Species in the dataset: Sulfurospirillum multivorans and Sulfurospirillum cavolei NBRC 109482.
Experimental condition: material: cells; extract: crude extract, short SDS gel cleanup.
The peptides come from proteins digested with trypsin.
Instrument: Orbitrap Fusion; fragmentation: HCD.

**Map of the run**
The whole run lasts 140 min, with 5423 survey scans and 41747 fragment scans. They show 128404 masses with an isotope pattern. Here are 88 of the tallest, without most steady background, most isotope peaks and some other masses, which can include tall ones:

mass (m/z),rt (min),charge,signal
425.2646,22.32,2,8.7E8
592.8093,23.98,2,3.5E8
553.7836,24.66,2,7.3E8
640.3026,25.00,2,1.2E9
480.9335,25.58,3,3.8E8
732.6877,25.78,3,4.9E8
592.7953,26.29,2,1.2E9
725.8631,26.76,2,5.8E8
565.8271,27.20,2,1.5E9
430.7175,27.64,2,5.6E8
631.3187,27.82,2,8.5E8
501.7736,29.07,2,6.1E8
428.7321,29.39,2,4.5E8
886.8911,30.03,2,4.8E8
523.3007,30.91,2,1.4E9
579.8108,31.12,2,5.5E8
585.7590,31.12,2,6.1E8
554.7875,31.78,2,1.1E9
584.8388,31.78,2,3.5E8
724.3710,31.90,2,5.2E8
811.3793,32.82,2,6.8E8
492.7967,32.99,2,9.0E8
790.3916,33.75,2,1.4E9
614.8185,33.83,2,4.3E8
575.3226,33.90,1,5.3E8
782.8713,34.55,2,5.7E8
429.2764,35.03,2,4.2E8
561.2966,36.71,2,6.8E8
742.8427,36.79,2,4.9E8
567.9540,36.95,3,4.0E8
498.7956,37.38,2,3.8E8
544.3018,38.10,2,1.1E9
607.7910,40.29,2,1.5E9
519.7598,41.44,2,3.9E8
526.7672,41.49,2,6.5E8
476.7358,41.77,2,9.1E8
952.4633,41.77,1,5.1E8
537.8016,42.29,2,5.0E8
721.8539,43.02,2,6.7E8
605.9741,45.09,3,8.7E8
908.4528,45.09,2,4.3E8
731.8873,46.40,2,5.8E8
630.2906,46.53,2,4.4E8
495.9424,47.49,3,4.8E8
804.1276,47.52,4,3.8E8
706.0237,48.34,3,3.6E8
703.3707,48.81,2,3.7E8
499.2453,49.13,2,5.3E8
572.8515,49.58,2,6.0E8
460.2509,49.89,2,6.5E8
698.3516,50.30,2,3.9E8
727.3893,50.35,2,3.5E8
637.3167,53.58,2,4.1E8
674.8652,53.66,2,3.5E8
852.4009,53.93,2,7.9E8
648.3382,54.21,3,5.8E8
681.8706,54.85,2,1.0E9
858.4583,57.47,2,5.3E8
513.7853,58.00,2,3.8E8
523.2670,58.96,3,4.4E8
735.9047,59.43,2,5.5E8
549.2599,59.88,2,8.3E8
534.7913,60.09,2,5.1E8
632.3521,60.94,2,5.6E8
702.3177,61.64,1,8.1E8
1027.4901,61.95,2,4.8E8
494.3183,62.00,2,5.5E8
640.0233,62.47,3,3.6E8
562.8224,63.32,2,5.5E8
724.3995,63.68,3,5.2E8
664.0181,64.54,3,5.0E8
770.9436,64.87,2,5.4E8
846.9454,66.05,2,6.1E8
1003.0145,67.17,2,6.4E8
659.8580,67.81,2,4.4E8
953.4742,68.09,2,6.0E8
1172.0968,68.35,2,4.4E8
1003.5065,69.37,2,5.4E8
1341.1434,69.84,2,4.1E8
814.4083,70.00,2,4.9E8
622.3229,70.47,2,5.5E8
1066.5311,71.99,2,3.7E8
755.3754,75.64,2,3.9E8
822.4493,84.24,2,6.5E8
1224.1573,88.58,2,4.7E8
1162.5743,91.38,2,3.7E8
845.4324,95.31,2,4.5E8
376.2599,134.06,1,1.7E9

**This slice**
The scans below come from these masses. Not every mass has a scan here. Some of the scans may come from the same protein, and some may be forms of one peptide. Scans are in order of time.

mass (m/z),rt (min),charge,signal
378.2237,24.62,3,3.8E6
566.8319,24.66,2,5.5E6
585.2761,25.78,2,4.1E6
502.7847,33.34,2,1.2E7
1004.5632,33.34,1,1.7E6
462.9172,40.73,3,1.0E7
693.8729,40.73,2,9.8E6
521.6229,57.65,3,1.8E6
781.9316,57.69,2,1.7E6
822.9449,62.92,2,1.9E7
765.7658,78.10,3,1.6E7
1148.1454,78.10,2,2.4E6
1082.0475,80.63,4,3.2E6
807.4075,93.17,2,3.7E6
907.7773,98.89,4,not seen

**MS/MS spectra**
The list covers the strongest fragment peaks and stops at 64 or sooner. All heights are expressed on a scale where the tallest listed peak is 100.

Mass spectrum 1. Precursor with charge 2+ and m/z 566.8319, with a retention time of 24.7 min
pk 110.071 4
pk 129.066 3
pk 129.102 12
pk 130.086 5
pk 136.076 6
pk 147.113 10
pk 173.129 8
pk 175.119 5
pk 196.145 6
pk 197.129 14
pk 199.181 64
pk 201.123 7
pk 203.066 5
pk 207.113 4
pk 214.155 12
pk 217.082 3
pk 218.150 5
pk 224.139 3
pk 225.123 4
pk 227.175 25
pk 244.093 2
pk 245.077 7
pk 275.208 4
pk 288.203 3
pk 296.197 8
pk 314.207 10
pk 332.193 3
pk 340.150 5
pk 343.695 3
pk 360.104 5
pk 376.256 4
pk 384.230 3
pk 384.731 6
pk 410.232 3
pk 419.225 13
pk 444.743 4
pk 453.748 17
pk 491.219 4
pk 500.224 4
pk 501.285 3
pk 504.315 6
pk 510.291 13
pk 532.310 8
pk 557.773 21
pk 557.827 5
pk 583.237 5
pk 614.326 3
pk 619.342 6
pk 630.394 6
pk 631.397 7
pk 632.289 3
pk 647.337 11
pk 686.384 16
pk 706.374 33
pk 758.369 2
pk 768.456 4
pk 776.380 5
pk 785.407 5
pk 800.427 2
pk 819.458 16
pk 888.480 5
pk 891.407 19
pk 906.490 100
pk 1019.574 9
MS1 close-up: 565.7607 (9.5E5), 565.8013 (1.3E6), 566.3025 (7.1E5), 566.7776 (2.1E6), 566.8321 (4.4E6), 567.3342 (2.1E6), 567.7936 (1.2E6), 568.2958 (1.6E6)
ID: LLSLSDQTKK (0.99)
Protein: Chromosome-partitioning protein ParB (parB, A0AA86DYS5)
Assignments: y8 906.490 | a2 199.181 | y6 706.374 | b2 227.175 | y8(2+) 453.748 | y7 819.458 | y9(2+) 510.291 | y1-H2O 129.102 | y1 147.113 | b3 314.207 | y9 1019.574 | int(LS-CO) 173.129 | b3-H2O 296.197 | int(LS) 201.123 | y5 619.342 | y4 504.315 | y8-H2O 888.480 | precursor-H2O(2+) 557.827 | y1-NH3 130.086 | int(SD) 203.066 | y8-H2O(2+) 444.743 | y2 275.208 | y3 376.256 | y9-H2O(2+) 501.285 | y7(2+) 410.232 | int(DQ) 244.093
Another precursor seems to contribute: QIDEDISNAK (2+), giving y2 218.150 | y3 332.193 | y4 419.225 | y5 532.310 | y6 647.337 | y7 776.380 | y8 891.407

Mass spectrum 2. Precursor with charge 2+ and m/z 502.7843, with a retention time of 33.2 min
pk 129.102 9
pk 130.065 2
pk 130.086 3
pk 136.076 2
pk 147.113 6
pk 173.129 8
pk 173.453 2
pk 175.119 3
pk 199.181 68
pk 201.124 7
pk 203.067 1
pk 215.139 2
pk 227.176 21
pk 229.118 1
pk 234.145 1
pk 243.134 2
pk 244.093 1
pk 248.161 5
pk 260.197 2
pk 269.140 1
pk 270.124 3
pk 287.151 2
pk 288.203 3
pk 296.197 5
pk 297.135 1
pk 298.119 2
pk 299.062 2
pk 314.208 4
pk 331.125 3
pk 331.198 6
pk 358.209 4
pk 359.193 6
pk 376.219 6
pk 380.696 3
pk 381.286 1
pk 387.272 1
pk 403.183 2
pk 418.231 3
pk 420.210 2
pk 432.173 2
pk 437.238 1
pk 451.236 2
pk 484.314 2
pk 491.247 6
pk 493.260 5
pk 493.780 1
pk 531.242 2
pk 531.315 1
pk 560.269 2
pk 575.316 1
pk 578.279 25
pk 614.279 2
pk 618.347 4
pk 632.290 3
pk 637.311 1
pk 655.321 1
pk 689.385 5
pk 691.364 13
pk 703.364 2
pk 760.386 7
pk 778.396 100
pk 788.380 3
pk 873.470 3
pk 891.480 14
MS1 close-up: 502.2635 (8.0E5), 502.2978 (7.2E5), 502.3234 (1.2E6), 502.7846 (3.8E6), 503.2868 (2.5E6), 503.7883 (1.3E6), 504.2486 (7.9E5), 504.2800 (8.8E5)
Relative to scan 1, this peptide measures about 128.10 Da lighter. Recurring here: scan 1's b2, b3 and y1. Moved by the same mass: scan 1's y3 to 248.161 (y2 here), y4 to 376.219 (y3 here), y5 to 491.247 (y4 here), y6 to 578.279 (y5 here), y7 to 691.364 (y6 here).
ID: LLSLSDQTK (0.99)
Protein: Chromosome-partitioning protein ParB (parB, A0AA86DYS5)
Assignments: y7 778.396 | a2 199.181 | y5 578.279 | b2 227.176 | y8 891.480 | y6 691.364 | y1-H2O 129.102 | int(LS-CO) 173.129 | int(LS) 201.124 | y7-H2O 760.386 | y1 147.113 | y4 491.247 | y3-NH3 359.193 | y3 376.219 | b3-H2O 296.197 | y2 248.161 | b3 314.208 | y3-H2O 358.209 | int(SDQ) 331.125 | y8-H2O 873.470 | y7-H2O(2+) 380.696 | y1-NH3 130.086 | int(SDQT) 432.173 | y5-H2O 560.269 | int(SLSD) 403.183 | y8-H2O(2+) 437.238 | int(DQ) 244.093 | precursor-H2O(2+) 493.780 | int(SD) 203.067

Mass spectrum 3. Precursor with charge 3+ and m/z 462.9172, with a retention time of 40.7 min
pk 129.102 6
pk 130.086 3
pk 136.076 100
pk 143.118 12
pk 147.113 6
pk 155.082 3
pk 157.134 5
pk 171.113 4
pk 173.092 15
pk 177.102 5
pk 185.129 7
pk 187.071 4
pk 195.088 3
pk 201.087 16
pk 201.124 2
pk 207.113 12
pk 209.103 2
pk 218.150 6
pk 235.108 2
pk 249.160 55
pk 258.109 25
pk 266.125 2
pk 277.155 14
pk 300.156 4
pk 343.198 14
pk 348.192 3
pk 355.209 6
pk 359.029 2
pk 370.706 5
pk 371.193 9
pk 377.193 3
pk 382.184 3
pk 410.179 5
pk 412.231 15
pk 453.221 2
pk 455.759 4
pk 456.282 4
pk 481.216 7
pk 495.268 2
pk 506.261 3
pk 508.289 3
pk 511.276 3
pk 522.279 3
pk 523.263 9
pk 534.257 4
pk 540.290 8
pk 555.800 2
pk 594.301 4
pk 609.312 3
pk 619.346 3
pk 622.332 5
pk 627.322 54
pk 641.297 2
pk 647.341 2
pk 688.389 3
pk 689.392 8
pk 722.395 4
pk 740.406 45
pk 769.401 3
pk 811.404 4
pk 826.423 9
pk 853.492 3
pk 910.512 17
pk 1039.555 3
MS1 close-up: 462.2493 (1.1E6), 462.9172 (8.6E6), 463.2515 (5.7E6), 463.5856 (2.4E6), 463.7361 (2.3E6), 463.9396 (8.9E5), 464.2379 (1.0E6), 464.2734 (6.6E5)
ID: YLAEGILSQGHAK (0.99)
Protein: Chromosome-partitioning protein ParB (parB, A0AA86DYS5)
Assignments: Imm-Y 136.076 | a2 249.160 | y6 627.322 | y7 740.406 | int(AEG) 258.109 | y9 910.512 | int(AE) 201.087 | y4 412.231 | int(AE-CO) 173.092 | b2 277.155 | int(GI-CO) 143.118 | y5-NH3 523.263 | int(LAEG) 371.193 | y5 540.290 | int(LA) 185.129 | y2 218.150 | y1 147.113 | y3 355.209 | y1-H2O 129.102 | int(LA-CO) 157.134 | int(SQGH) 410.179 | y7(2+) 370.706 | b5 534.257 | int(EGI) 300.156 | int(GI) 171.113 | y7-H2O 722.395 | y9(2+) 455.759 | int(EG) 187.071 | y8 853.492 | a6 619.346 | y10 1039.555 | y1-NH3 130.086 | y6-H2O 609.312 | a5 506.261 | int(GH) 195.088 | y10-H2O(2+) 511.276 | b3 348.192 | int(HA) 209.103 | int(GHA) 266.125 | y2-NH3 201.124 | y11(2+) 555.800 | b6 647.341

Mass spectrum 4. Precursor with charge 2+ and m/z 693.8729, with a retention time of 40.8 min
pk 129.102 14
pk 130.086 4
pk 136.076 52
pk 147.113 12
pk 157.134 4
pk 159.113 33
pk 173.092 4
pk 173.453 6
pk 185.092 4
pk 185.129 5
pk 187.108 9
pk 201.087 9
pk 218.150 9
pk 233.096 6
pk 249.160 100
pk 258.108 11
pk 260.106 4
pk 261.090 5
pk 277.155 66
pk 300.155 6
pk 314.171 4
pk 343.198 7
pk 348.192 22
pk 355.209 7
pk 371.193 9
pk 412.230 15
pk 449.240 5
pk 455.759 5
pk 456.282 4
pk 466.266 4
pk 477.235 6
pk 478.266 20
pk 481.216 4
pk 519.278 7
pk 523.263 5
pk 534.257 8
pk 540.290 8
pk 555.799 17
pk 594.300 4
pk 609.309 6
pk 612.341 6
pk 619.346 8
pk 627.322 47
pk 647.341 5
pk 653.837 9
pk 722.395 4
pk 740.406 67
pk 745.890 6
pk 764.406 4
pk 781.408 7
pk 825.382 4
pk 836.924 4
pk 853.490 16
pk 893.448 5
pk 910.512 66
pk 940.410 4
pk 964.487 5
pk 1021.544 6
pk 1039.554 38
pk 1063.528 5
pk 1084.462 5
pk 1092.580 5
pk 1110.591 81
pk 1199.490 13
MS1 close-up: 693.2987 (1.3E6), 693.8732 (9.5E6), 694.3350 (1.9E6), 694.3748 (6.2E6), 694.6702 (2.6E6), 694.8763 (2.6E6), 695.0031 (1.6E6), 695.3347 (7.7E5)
The same neutral mass as scan 3, in a different charge state and at about the same time. The peaks in common include that scan's y5, y6, y7, y8, y9, y9(2+), y10 and y11(2+).
ID: YLAEGILSQGHAK (0.99)
Protein: Chromosome-partitioning protein ParB (parB, A0AA86DYS5)
Assignments: a2 249.160 | y11 1110.591 | y7 740.406 | b2 277.155 | y9 910.512 | Imm-Y 136.076 | y6 627.322 | y10 1039.554 | b3 348.192 | y11(2+) 555.799 | y8 853.490 | y4 412.230 | y1-H2O 129.102 | y1 147.113 | int(AEG) 258.108 | int(AE) 201.087 | y2 218.150 | int(LAEG) 371.193 | y5 540.290 | a6 619.346 | b5 534.257 | y3 355.209 | y10-H2O 1021.544 | int(EGI) 300.155 | y12(2+) 612.341 | y6-H2O 609.309 | b4 477.235 | b6 647.341 | y9(2+) 455.759 | y5-NH3 523.263 | a4 449.240 | y11-H2O 1092.580 | int(LA) 185.129 | int(AE-CO) 173.092 | y1-NH3 130.086 | int(LAE) 314.171 | y7-H2O 722.395 | int(LA-CO) 157.134
Another precursor seems to contribute: SVDGSDSEMPSFK (2+), giving b2 187.108 | y4 478.266 | y7 825.382 | y8 940.410 | y10 1084.462 | y11 1199.490

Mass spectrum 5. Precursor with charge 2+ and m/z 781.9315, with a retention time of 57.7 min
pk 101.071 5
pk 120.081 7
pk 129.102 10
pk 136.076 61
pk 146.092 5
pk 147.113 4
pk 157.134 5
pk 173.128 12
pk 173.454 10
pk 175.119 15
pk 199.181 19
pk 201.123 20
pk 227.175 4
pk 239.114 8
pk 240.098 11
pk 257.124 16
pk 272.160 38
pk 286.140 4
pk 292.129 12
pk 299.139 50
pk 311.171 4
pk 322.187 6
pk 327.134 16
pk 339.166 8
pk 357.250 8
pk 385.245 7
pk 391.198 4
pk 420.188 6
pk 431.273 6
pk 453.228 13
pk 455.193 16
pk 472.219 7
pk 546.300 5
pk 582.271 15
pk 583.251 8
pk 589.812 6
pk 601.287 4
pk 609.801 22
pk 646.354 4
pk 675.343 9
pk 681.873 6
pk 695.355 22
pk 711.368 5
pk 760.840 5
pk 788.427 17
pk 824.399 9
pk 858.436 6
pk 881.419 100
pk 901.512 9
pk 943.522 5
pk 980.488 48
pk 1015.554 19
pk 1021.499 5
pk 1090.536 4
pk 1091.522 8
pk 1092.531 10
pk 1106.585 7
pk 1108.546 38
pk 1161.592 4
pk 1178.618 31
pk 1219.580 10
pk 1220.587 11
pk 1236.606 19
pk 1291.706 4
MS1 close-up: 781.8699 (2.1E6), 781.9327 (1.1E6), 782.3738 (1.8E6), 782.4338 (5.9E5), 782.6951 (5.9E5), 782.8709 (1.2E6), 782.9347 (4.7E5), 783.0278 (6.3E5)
ID: SLAIYNLLEDQKR (0.99)
Protein: NlpC/P60 domain-containing protein (SMUL_2061, A0AA86APN2)
Assignments: Imm-Y 136.076 | b3 272.160 | y9 1178.618 | b2 201.123 | y8 1015.554 | y6 788.427 | y1 175.119 | a2 173.128 | y7 901.512 | y5 675.343 | a4 357.250 | b4 385.245 | y11(2+) 681.873 | y9(2+) 589.812 | y3 431.273 | Imm-Q 101.071 | y4 546.300 | y10 1291.706 | y9-NH3 1161.592 | int(IYN) 391.198 | y10(2+) 646.354
Another precursor seems to contribute: YYQQVGEIEMFR (2+), giving y2 322.187 | b2 327.134 | y3 453.228 | b3 455.193 | y4 582.271 | b4 583.251 | y5 695.355 | y6 824.399 | y7 881.419 | y8 980.488 | y9 1108.546 | y10 1236.606

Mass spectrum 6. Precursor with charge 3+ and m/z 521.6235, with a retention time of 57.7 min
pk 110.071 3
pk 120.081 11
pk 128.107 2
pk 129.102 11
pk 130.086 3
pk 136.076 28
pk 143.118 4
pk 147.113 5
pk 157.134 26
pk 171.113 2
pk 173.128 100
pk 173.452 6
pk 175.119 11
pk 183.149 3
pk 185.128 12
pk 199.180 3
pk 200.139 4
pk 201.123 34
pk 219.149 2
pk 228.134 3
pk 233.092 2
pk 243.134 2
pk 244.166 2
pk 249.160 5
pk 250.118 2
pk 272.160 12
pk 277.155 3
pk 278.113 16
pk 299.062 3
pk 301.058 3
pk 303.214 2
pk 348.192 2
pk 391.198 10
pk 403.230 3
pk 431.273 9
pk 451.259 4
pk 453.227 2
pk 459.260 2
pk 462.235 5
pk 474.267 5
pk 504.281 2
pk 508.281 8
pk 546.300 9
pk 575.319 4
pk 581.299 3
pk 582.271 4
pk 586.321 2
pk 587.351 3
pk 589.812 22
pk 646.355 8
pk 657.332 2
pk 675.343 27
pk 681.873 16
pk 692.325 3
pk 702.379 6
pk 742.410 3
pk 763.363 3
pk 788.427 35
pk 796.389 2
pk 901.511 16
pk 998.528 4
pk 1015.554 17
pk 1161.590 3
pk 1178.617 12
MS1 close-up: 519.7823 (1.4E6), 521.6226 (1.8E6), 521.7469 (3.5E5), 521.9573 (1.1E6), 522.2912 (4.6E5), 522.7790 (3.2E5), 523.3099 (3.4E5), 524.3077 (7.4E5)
Same neutral mass as scan 5, at another charge and at about the same time. Shared peaks include scan 5's y5, y6, y7, y8, y9, y9(2+), y10(2+) and y11(2+).
ID: SLAIYNLLEDQKR (0.99)
Protein: NlpC/P60 domain-containing protein (SMUL_2061, A0AA86APN2)
Assignments: a2 173.128 | y6 788.427 | b2 201.123 | Imm-Y 136.076 | y5 675.343 | int(LA-CO) 157.134 | y9(2+) 589.812 | y8 1015.554 | y7 901.511 | int(YN) 278.113 | y11(2+) 681.873 | y9 1178.617 | b3 272.160 | int(LA) 185.128 | y1 175.119 | int(IYN) 391.198 | y4 546.300 | y3 431.273 | y10(2+) 646.355 | y8(2+) 508.281 | int(IY-CO) 249.160 | int(AIYN) 462.235 | y7(2+) 451.259 | y8-NH3 998.528 | int(NL-CO) 200.139 | y9-NH3 1161.590 | y9-NH3(2+) 581.299 | int(NL) 228.134 | int(IY) 277.155 | y2 303.214 | int(AIY) 348.192 | y5-H2O 657.332 | int(IYNL) 504.281 | a3 244.166 | int(YN-CO) 250.118 | int(LE) 243.134

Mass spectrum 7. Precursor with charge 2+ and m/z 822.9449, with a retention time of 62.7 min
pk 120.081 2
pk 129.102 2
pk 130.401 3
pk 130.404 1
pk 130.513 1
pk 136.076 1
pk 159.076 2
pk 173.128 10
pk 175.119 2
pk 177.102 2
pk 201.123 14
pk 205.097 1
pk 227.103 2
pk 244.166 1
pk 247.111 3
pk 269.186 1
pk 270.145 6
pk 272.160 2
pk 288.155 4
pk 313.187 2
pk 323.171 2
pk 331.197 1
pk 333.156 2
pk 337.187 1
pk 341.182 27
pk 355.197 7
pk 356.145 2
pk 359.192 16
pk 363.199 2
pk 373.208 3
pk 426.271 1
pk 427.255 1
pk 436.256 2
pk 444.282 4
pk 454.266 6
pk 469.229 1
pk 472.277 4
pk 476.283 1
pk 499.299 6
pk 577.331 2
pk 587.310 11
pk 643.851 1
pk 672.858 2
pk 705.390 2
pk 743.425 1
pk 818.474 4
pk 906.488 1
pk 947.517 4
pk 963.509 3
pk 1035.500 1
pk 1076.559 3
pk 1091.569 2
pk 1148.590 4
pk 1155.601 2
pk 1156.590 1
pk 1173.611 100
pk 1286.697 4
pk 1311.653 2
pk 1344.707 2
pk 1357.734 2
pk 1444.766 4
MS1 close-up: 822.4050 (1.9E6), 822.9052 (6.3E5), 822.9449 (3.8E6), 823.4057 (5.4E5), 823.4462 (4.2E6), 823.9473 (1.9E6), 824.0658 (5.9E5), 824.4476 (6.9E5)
ID: TVSAIPEELQTLTSR (0.99)
Protein: Chromosome-partitioning protein ParB (parB, A0AA86DYS5)
Assignments: y10 1173.611 | b4-H2O 341.182 | b4 359.192 | b2 201.123 | y10(2+) 587.310 | a2 173.128 | b5-H2O 454.266 | b3-H2O 270.145 | b3 288.155 | a5 444.282 | y13 1444.766 | b5 472.277 | y8 947.517 | y11 1286.697 | y7 818.474 | y9 1076.559 | int(SAI) 272.160 | y6 705.390 | y5 577.331 | y1 175.119 | y10-H2O 1155.601 | int(SA) 159.076 | int(PEE) 356.145 | y12 1357.734 | int(PE) 227.103 | y3 363.199 | a4 331.197 | y10-NH3 1156.590 | y11(2+) 643.851 | y4 476.283 | int(IPEE) 469.229

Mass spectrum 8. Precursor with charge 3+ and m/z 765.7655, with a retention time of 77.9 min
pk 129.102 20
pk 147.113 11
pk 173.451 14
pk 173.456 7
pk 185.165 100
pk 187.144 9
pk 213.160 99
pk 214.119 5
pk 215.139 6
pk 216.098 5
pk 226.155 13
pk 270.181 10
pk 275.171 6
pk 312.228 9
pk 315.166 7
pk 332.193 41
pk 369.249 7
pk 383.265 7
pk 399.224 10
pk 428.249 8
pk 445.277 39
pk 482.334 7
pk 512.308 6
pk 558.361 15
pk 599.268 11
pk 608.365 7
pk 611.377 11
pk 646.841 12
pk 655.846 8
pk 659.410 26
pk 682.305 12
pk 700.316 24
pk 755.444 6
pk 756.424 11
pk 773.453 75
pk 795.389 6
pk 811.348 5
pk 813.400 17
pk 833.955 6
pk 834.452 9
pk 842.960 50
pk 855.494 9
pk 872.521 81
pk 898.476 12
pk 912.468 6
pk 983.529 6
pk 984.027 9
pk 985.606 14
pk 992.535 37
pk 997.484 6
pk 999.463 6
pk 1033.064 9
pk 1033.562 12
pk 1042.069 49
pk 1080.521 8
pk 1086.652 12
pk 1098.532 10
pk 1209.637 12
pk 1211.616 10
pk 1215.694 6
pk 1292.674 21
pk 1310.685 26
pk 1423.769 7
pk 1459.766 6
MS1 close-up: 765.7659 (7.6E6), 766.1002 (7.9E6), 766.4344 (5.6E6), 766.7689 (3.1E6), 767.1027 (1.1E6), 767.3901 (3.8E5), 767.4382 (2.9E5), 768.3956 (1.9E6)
ID: VLVGLEPKDEETIVNTILGQK (0.99)
Protein: Chromosome-partitioning protein ParB (parB, A0AA86DYS5)
Assignments: a2 185.165 | b2 213.160 | y8 872.521 | y7 773.453 | y15(2+) 842.960 | y19(2+) 1042.069 | y3 332.193 | y4 445.277 | y18(2+) 992.535 | b12 1310.685 | y6 659.410 | int(PKDEET) 700.316 | b12-H2O 1292.674 | y1-H2O 129.102 | y5 558.361 | y9 985.606 | int(PK) 226.155 | y19-NH3(2+) 1033.562 | y10 1086.652 | b12-H2O(2+) 646.841 | y16-H2O(2+) 898.476 | b11 1209.637 | int(PKDEE) 599.268 | y1 147.113 | b6 611.377 | y7-NH3 756.424 | int(VGLE) 399.224 | int(LVG) 270.181 | y8-NH3 855.494 | y18-NH3(2+) 984.027 | y15-NH3(2+) 834.452 | int(TI-CO) 187.144 | b3 312.228 | y19-H2O(2+) 1033.064 | y4-NH3 428.249 | b12(2+) 655.846 | b4 369.249 | y3-NH3 315.166 | int(LVGL) 383.265 | b13 1423.769 | b5 482.334 | y7-H2O 755.444 | y2 275.171 | y15-H2O(2+) 833.955 | y11 1215.694 | y18-H2O(2+) 983.529 | int(TI) 215.139 | y13 1459.766 | int(NT) 216.098 | int(VN) 214.119

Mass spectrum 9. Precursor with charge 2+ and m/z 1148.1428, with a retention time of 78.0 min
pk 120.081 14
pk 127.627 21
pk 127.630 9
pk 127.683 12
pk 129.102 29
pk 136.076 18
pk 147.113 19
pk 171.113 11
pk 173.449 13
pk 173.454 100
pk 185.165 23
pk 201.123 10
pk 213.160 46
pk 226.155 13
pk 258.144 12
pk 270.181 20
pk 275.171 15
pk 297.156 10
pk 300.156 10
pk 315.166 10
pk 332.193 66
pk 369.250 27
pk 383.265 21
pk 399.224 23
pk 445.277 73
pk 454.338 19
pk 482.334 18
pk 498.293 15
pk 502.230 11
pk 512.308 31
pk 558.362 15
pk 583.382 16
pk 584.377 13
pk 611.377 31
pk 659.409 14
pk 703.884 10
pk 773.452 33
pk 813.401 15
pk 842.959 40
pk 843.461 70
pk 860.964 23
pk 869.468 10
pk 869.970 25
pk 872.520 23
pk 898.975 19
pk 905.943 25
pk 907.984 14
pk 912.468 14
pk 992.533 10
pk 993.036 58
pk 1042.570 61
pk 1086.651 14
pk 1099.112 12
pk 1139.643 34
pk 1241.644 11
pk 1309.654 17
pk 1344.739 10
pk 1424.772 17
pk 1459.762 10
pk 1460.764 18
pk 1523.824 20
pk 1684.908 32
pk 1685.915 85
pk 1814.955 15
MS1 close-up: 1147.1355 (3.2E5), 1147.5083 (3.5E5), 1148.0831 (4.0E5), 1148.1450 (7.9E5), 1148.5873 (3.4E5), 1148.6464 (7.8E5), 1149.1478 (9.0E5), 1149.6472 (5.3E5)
Same neutral mass as scan 8, in a different charge state and at about the same time. The peaks in common include scan 8's y5, y6, y7, y8, y10, y13, y15(2+) and y18(2+).
ID: VLVGLEPKDEETIVNTILGQK (0.99)
Protein: Chromosome-partitioning protein ParB (parB, A0AA86DYS5)
Assignments: y4 445.277 | y15(2+) M+1 843.461 | y3 332.193 | b2 213.160 | y15(2+) 842.959 | y7 773.452 | y15 1684.908 | b6 611.377 | y1-H2O 129.102 | b4 369.250 | y8 872.520 | int(VGLE) 399.224 | a2 185.165 | int(LVGL) 383.265 | int(LVG) 270.181 | a5 454.338 | y1 147.113 | y16-NH3(2+) 898.975 | b5 482.334 | a6 583.382 | y2 275.171 | y5 558.362 | y10 1086.651 | y6 659.409 | int(PK) 226.155 | y2-NH3 258.144 | int(GL) 171.113 | b16(2+) 869.468 | int(GLE) 300.156 | y18(2+) 992.533 | y3-NH3 315.166 | y13 1459.762 | y12 1344.739

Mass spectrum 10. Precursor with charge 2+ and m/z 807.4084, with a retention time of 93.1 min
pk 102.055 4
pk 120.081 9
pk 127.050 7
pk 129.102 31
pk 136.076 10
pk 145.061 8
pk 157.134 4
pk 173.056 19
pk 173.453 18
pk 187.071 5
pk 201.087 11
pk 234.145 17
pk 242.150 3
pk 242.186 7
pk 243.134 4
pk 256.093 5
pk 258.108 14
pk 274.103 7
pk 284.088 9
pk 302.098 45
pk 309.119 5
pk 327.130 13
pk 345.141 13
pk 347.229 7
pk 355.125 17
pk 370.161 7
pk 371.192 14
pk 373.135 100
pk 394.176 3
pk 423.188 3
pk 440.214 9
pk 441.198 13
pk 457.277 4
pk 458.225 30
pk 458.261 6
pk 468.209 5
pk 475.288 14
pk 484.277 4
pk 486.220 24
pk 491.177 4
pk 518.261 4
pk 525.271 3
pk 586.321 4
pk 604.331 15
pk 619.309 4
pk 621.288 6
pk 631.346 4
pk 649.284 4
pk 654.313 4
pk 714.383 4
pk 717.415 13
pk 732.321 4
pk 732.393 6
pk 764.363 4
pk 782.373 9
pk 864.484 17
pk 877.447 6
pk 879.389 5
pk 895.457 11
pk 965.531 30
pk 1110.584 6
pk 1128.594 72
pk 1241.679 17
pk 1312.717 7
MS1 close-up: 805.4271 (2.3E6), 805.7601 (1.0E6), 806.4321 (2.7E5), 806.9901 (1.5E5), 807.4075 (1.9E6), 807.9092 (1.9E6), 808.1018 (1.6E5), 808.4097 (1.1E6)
ID: N(deam)GEAIYTFLEQLKS (0.99)
Protein: Chromosome-partitioning protein ParB (parB, A0AA86DYS5)
Assignments: b4 373.135 | y9 1128.594 | b3 302.098 | y8 965.531 | a5 458.225 | b5 486.220 | b2 173.056 | y10 1241.679 | y2 234.145 | b4-H2O 355.125 | y7 864.484 | y5 604.331 | int(EQ) 258.108 | y4 475.288 | int(LEQ) 371.192 | a4 345.141 | y6 717.415 | int(EA) 201.087 | Imm-Y 136.076 | Imm-F 120.081 | b3-H2O 284.088 | a2 145.061 | y3 347.229 | y11 1312.717 | int(LK) 242.186 | a3 274.103 | y4-NH3 458.261 | a6 621.288 | y9-H2O 1110.584 | b5-H2O 468.209 | b8-H2O 879.389 | int(GE) 187.071 | b7-H2O 732.321 | b6 649.284 | int(LE) 243.134 | y4-H2O 457.277 | int(LEQL) 484.277 | Imm-E 102.055 | y5-H2O 586.321 | int(FLEQ) 518.261 | int(QL) 242.150 | int(IYTF) 525.271

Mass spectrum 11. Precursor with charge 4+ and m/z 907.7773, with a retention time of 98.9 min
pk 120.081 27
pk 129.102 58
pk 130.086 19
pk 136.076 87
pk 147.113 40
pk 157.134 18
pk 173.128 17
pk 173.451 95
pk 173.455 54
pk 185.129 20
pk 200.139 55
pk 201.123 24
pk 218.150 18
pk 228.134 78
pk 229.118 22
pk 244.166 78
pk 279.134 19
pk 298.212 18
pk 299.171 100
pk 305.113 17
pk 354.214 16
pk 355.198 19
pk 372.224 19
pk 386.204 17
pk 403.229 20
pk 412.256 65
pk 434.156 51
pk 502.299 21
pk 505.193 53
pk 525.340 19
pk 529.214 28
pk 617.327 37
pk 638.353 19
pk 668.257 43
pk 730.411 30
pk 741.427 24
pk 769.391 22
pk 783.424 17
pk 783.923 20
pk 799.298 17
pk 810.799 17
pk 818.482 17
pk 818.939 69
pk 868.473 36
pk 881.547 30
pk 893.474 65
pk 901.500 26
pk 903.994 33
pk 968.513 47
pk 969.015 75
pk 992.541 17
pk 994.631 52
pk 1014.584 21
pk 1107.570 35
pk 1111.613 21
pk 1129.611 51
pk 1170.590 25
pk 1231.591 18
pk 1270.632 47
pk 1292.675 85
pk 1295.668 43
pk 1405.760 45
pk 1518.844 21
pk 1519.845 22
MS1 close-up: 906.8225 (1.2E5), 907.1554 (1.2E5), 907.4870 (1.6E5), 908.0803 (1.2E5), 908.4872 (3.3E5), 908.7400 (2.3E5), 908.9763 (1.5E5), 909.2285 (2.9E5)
ID: not identified

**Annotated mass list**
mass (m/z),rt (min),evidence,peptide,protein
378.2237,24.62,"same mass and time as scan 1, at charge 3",LLSLSDQTKK,parB
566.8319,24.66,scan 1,LLSLSDQTKK,parB
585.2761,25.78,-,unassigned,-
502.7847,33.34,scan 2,LLSLSDQTK,parB
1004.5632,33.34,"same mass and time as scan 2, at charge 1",LLSLSDQTK,parB
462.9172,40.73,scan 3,YLAEGILSQGHAK,parB
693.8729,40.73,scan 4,YLAEGILSQGHAK,parB
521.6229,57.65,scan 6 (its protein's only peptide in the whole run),SLAIYNLLEDQKR,NlpC/P60 domain-containing protein (A0AA86APN2) (rests on one peptide)
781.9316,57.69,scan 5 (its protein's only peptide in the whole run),SLAIYNLLEDQKR,NlpC/P60 domain-containing protein (A0AA86APN2) (rests on one peptide)
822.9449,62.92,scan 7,TVSAIPEELQTLTSR,parB
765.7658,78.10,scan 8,VLVGLEPKDEETIVNTILGQK,parB
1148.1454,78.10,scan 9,VLVGLEPKDEETIVNTILGQK,parB
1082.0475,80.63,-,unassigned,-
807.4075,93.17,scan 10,N(deam)GEAIYTFLEQLKS,parB
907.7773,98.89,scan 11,unassigned,-

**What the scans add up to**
- Scans 1, 2, 3, 4, 7, 8, 9 and 10: 6 peptides of Chromosome-partitioning protein ParB (parB, A0AA86DYS5). These scans cover residues 168-211, 237-251 and 272-285 of its 285 residues.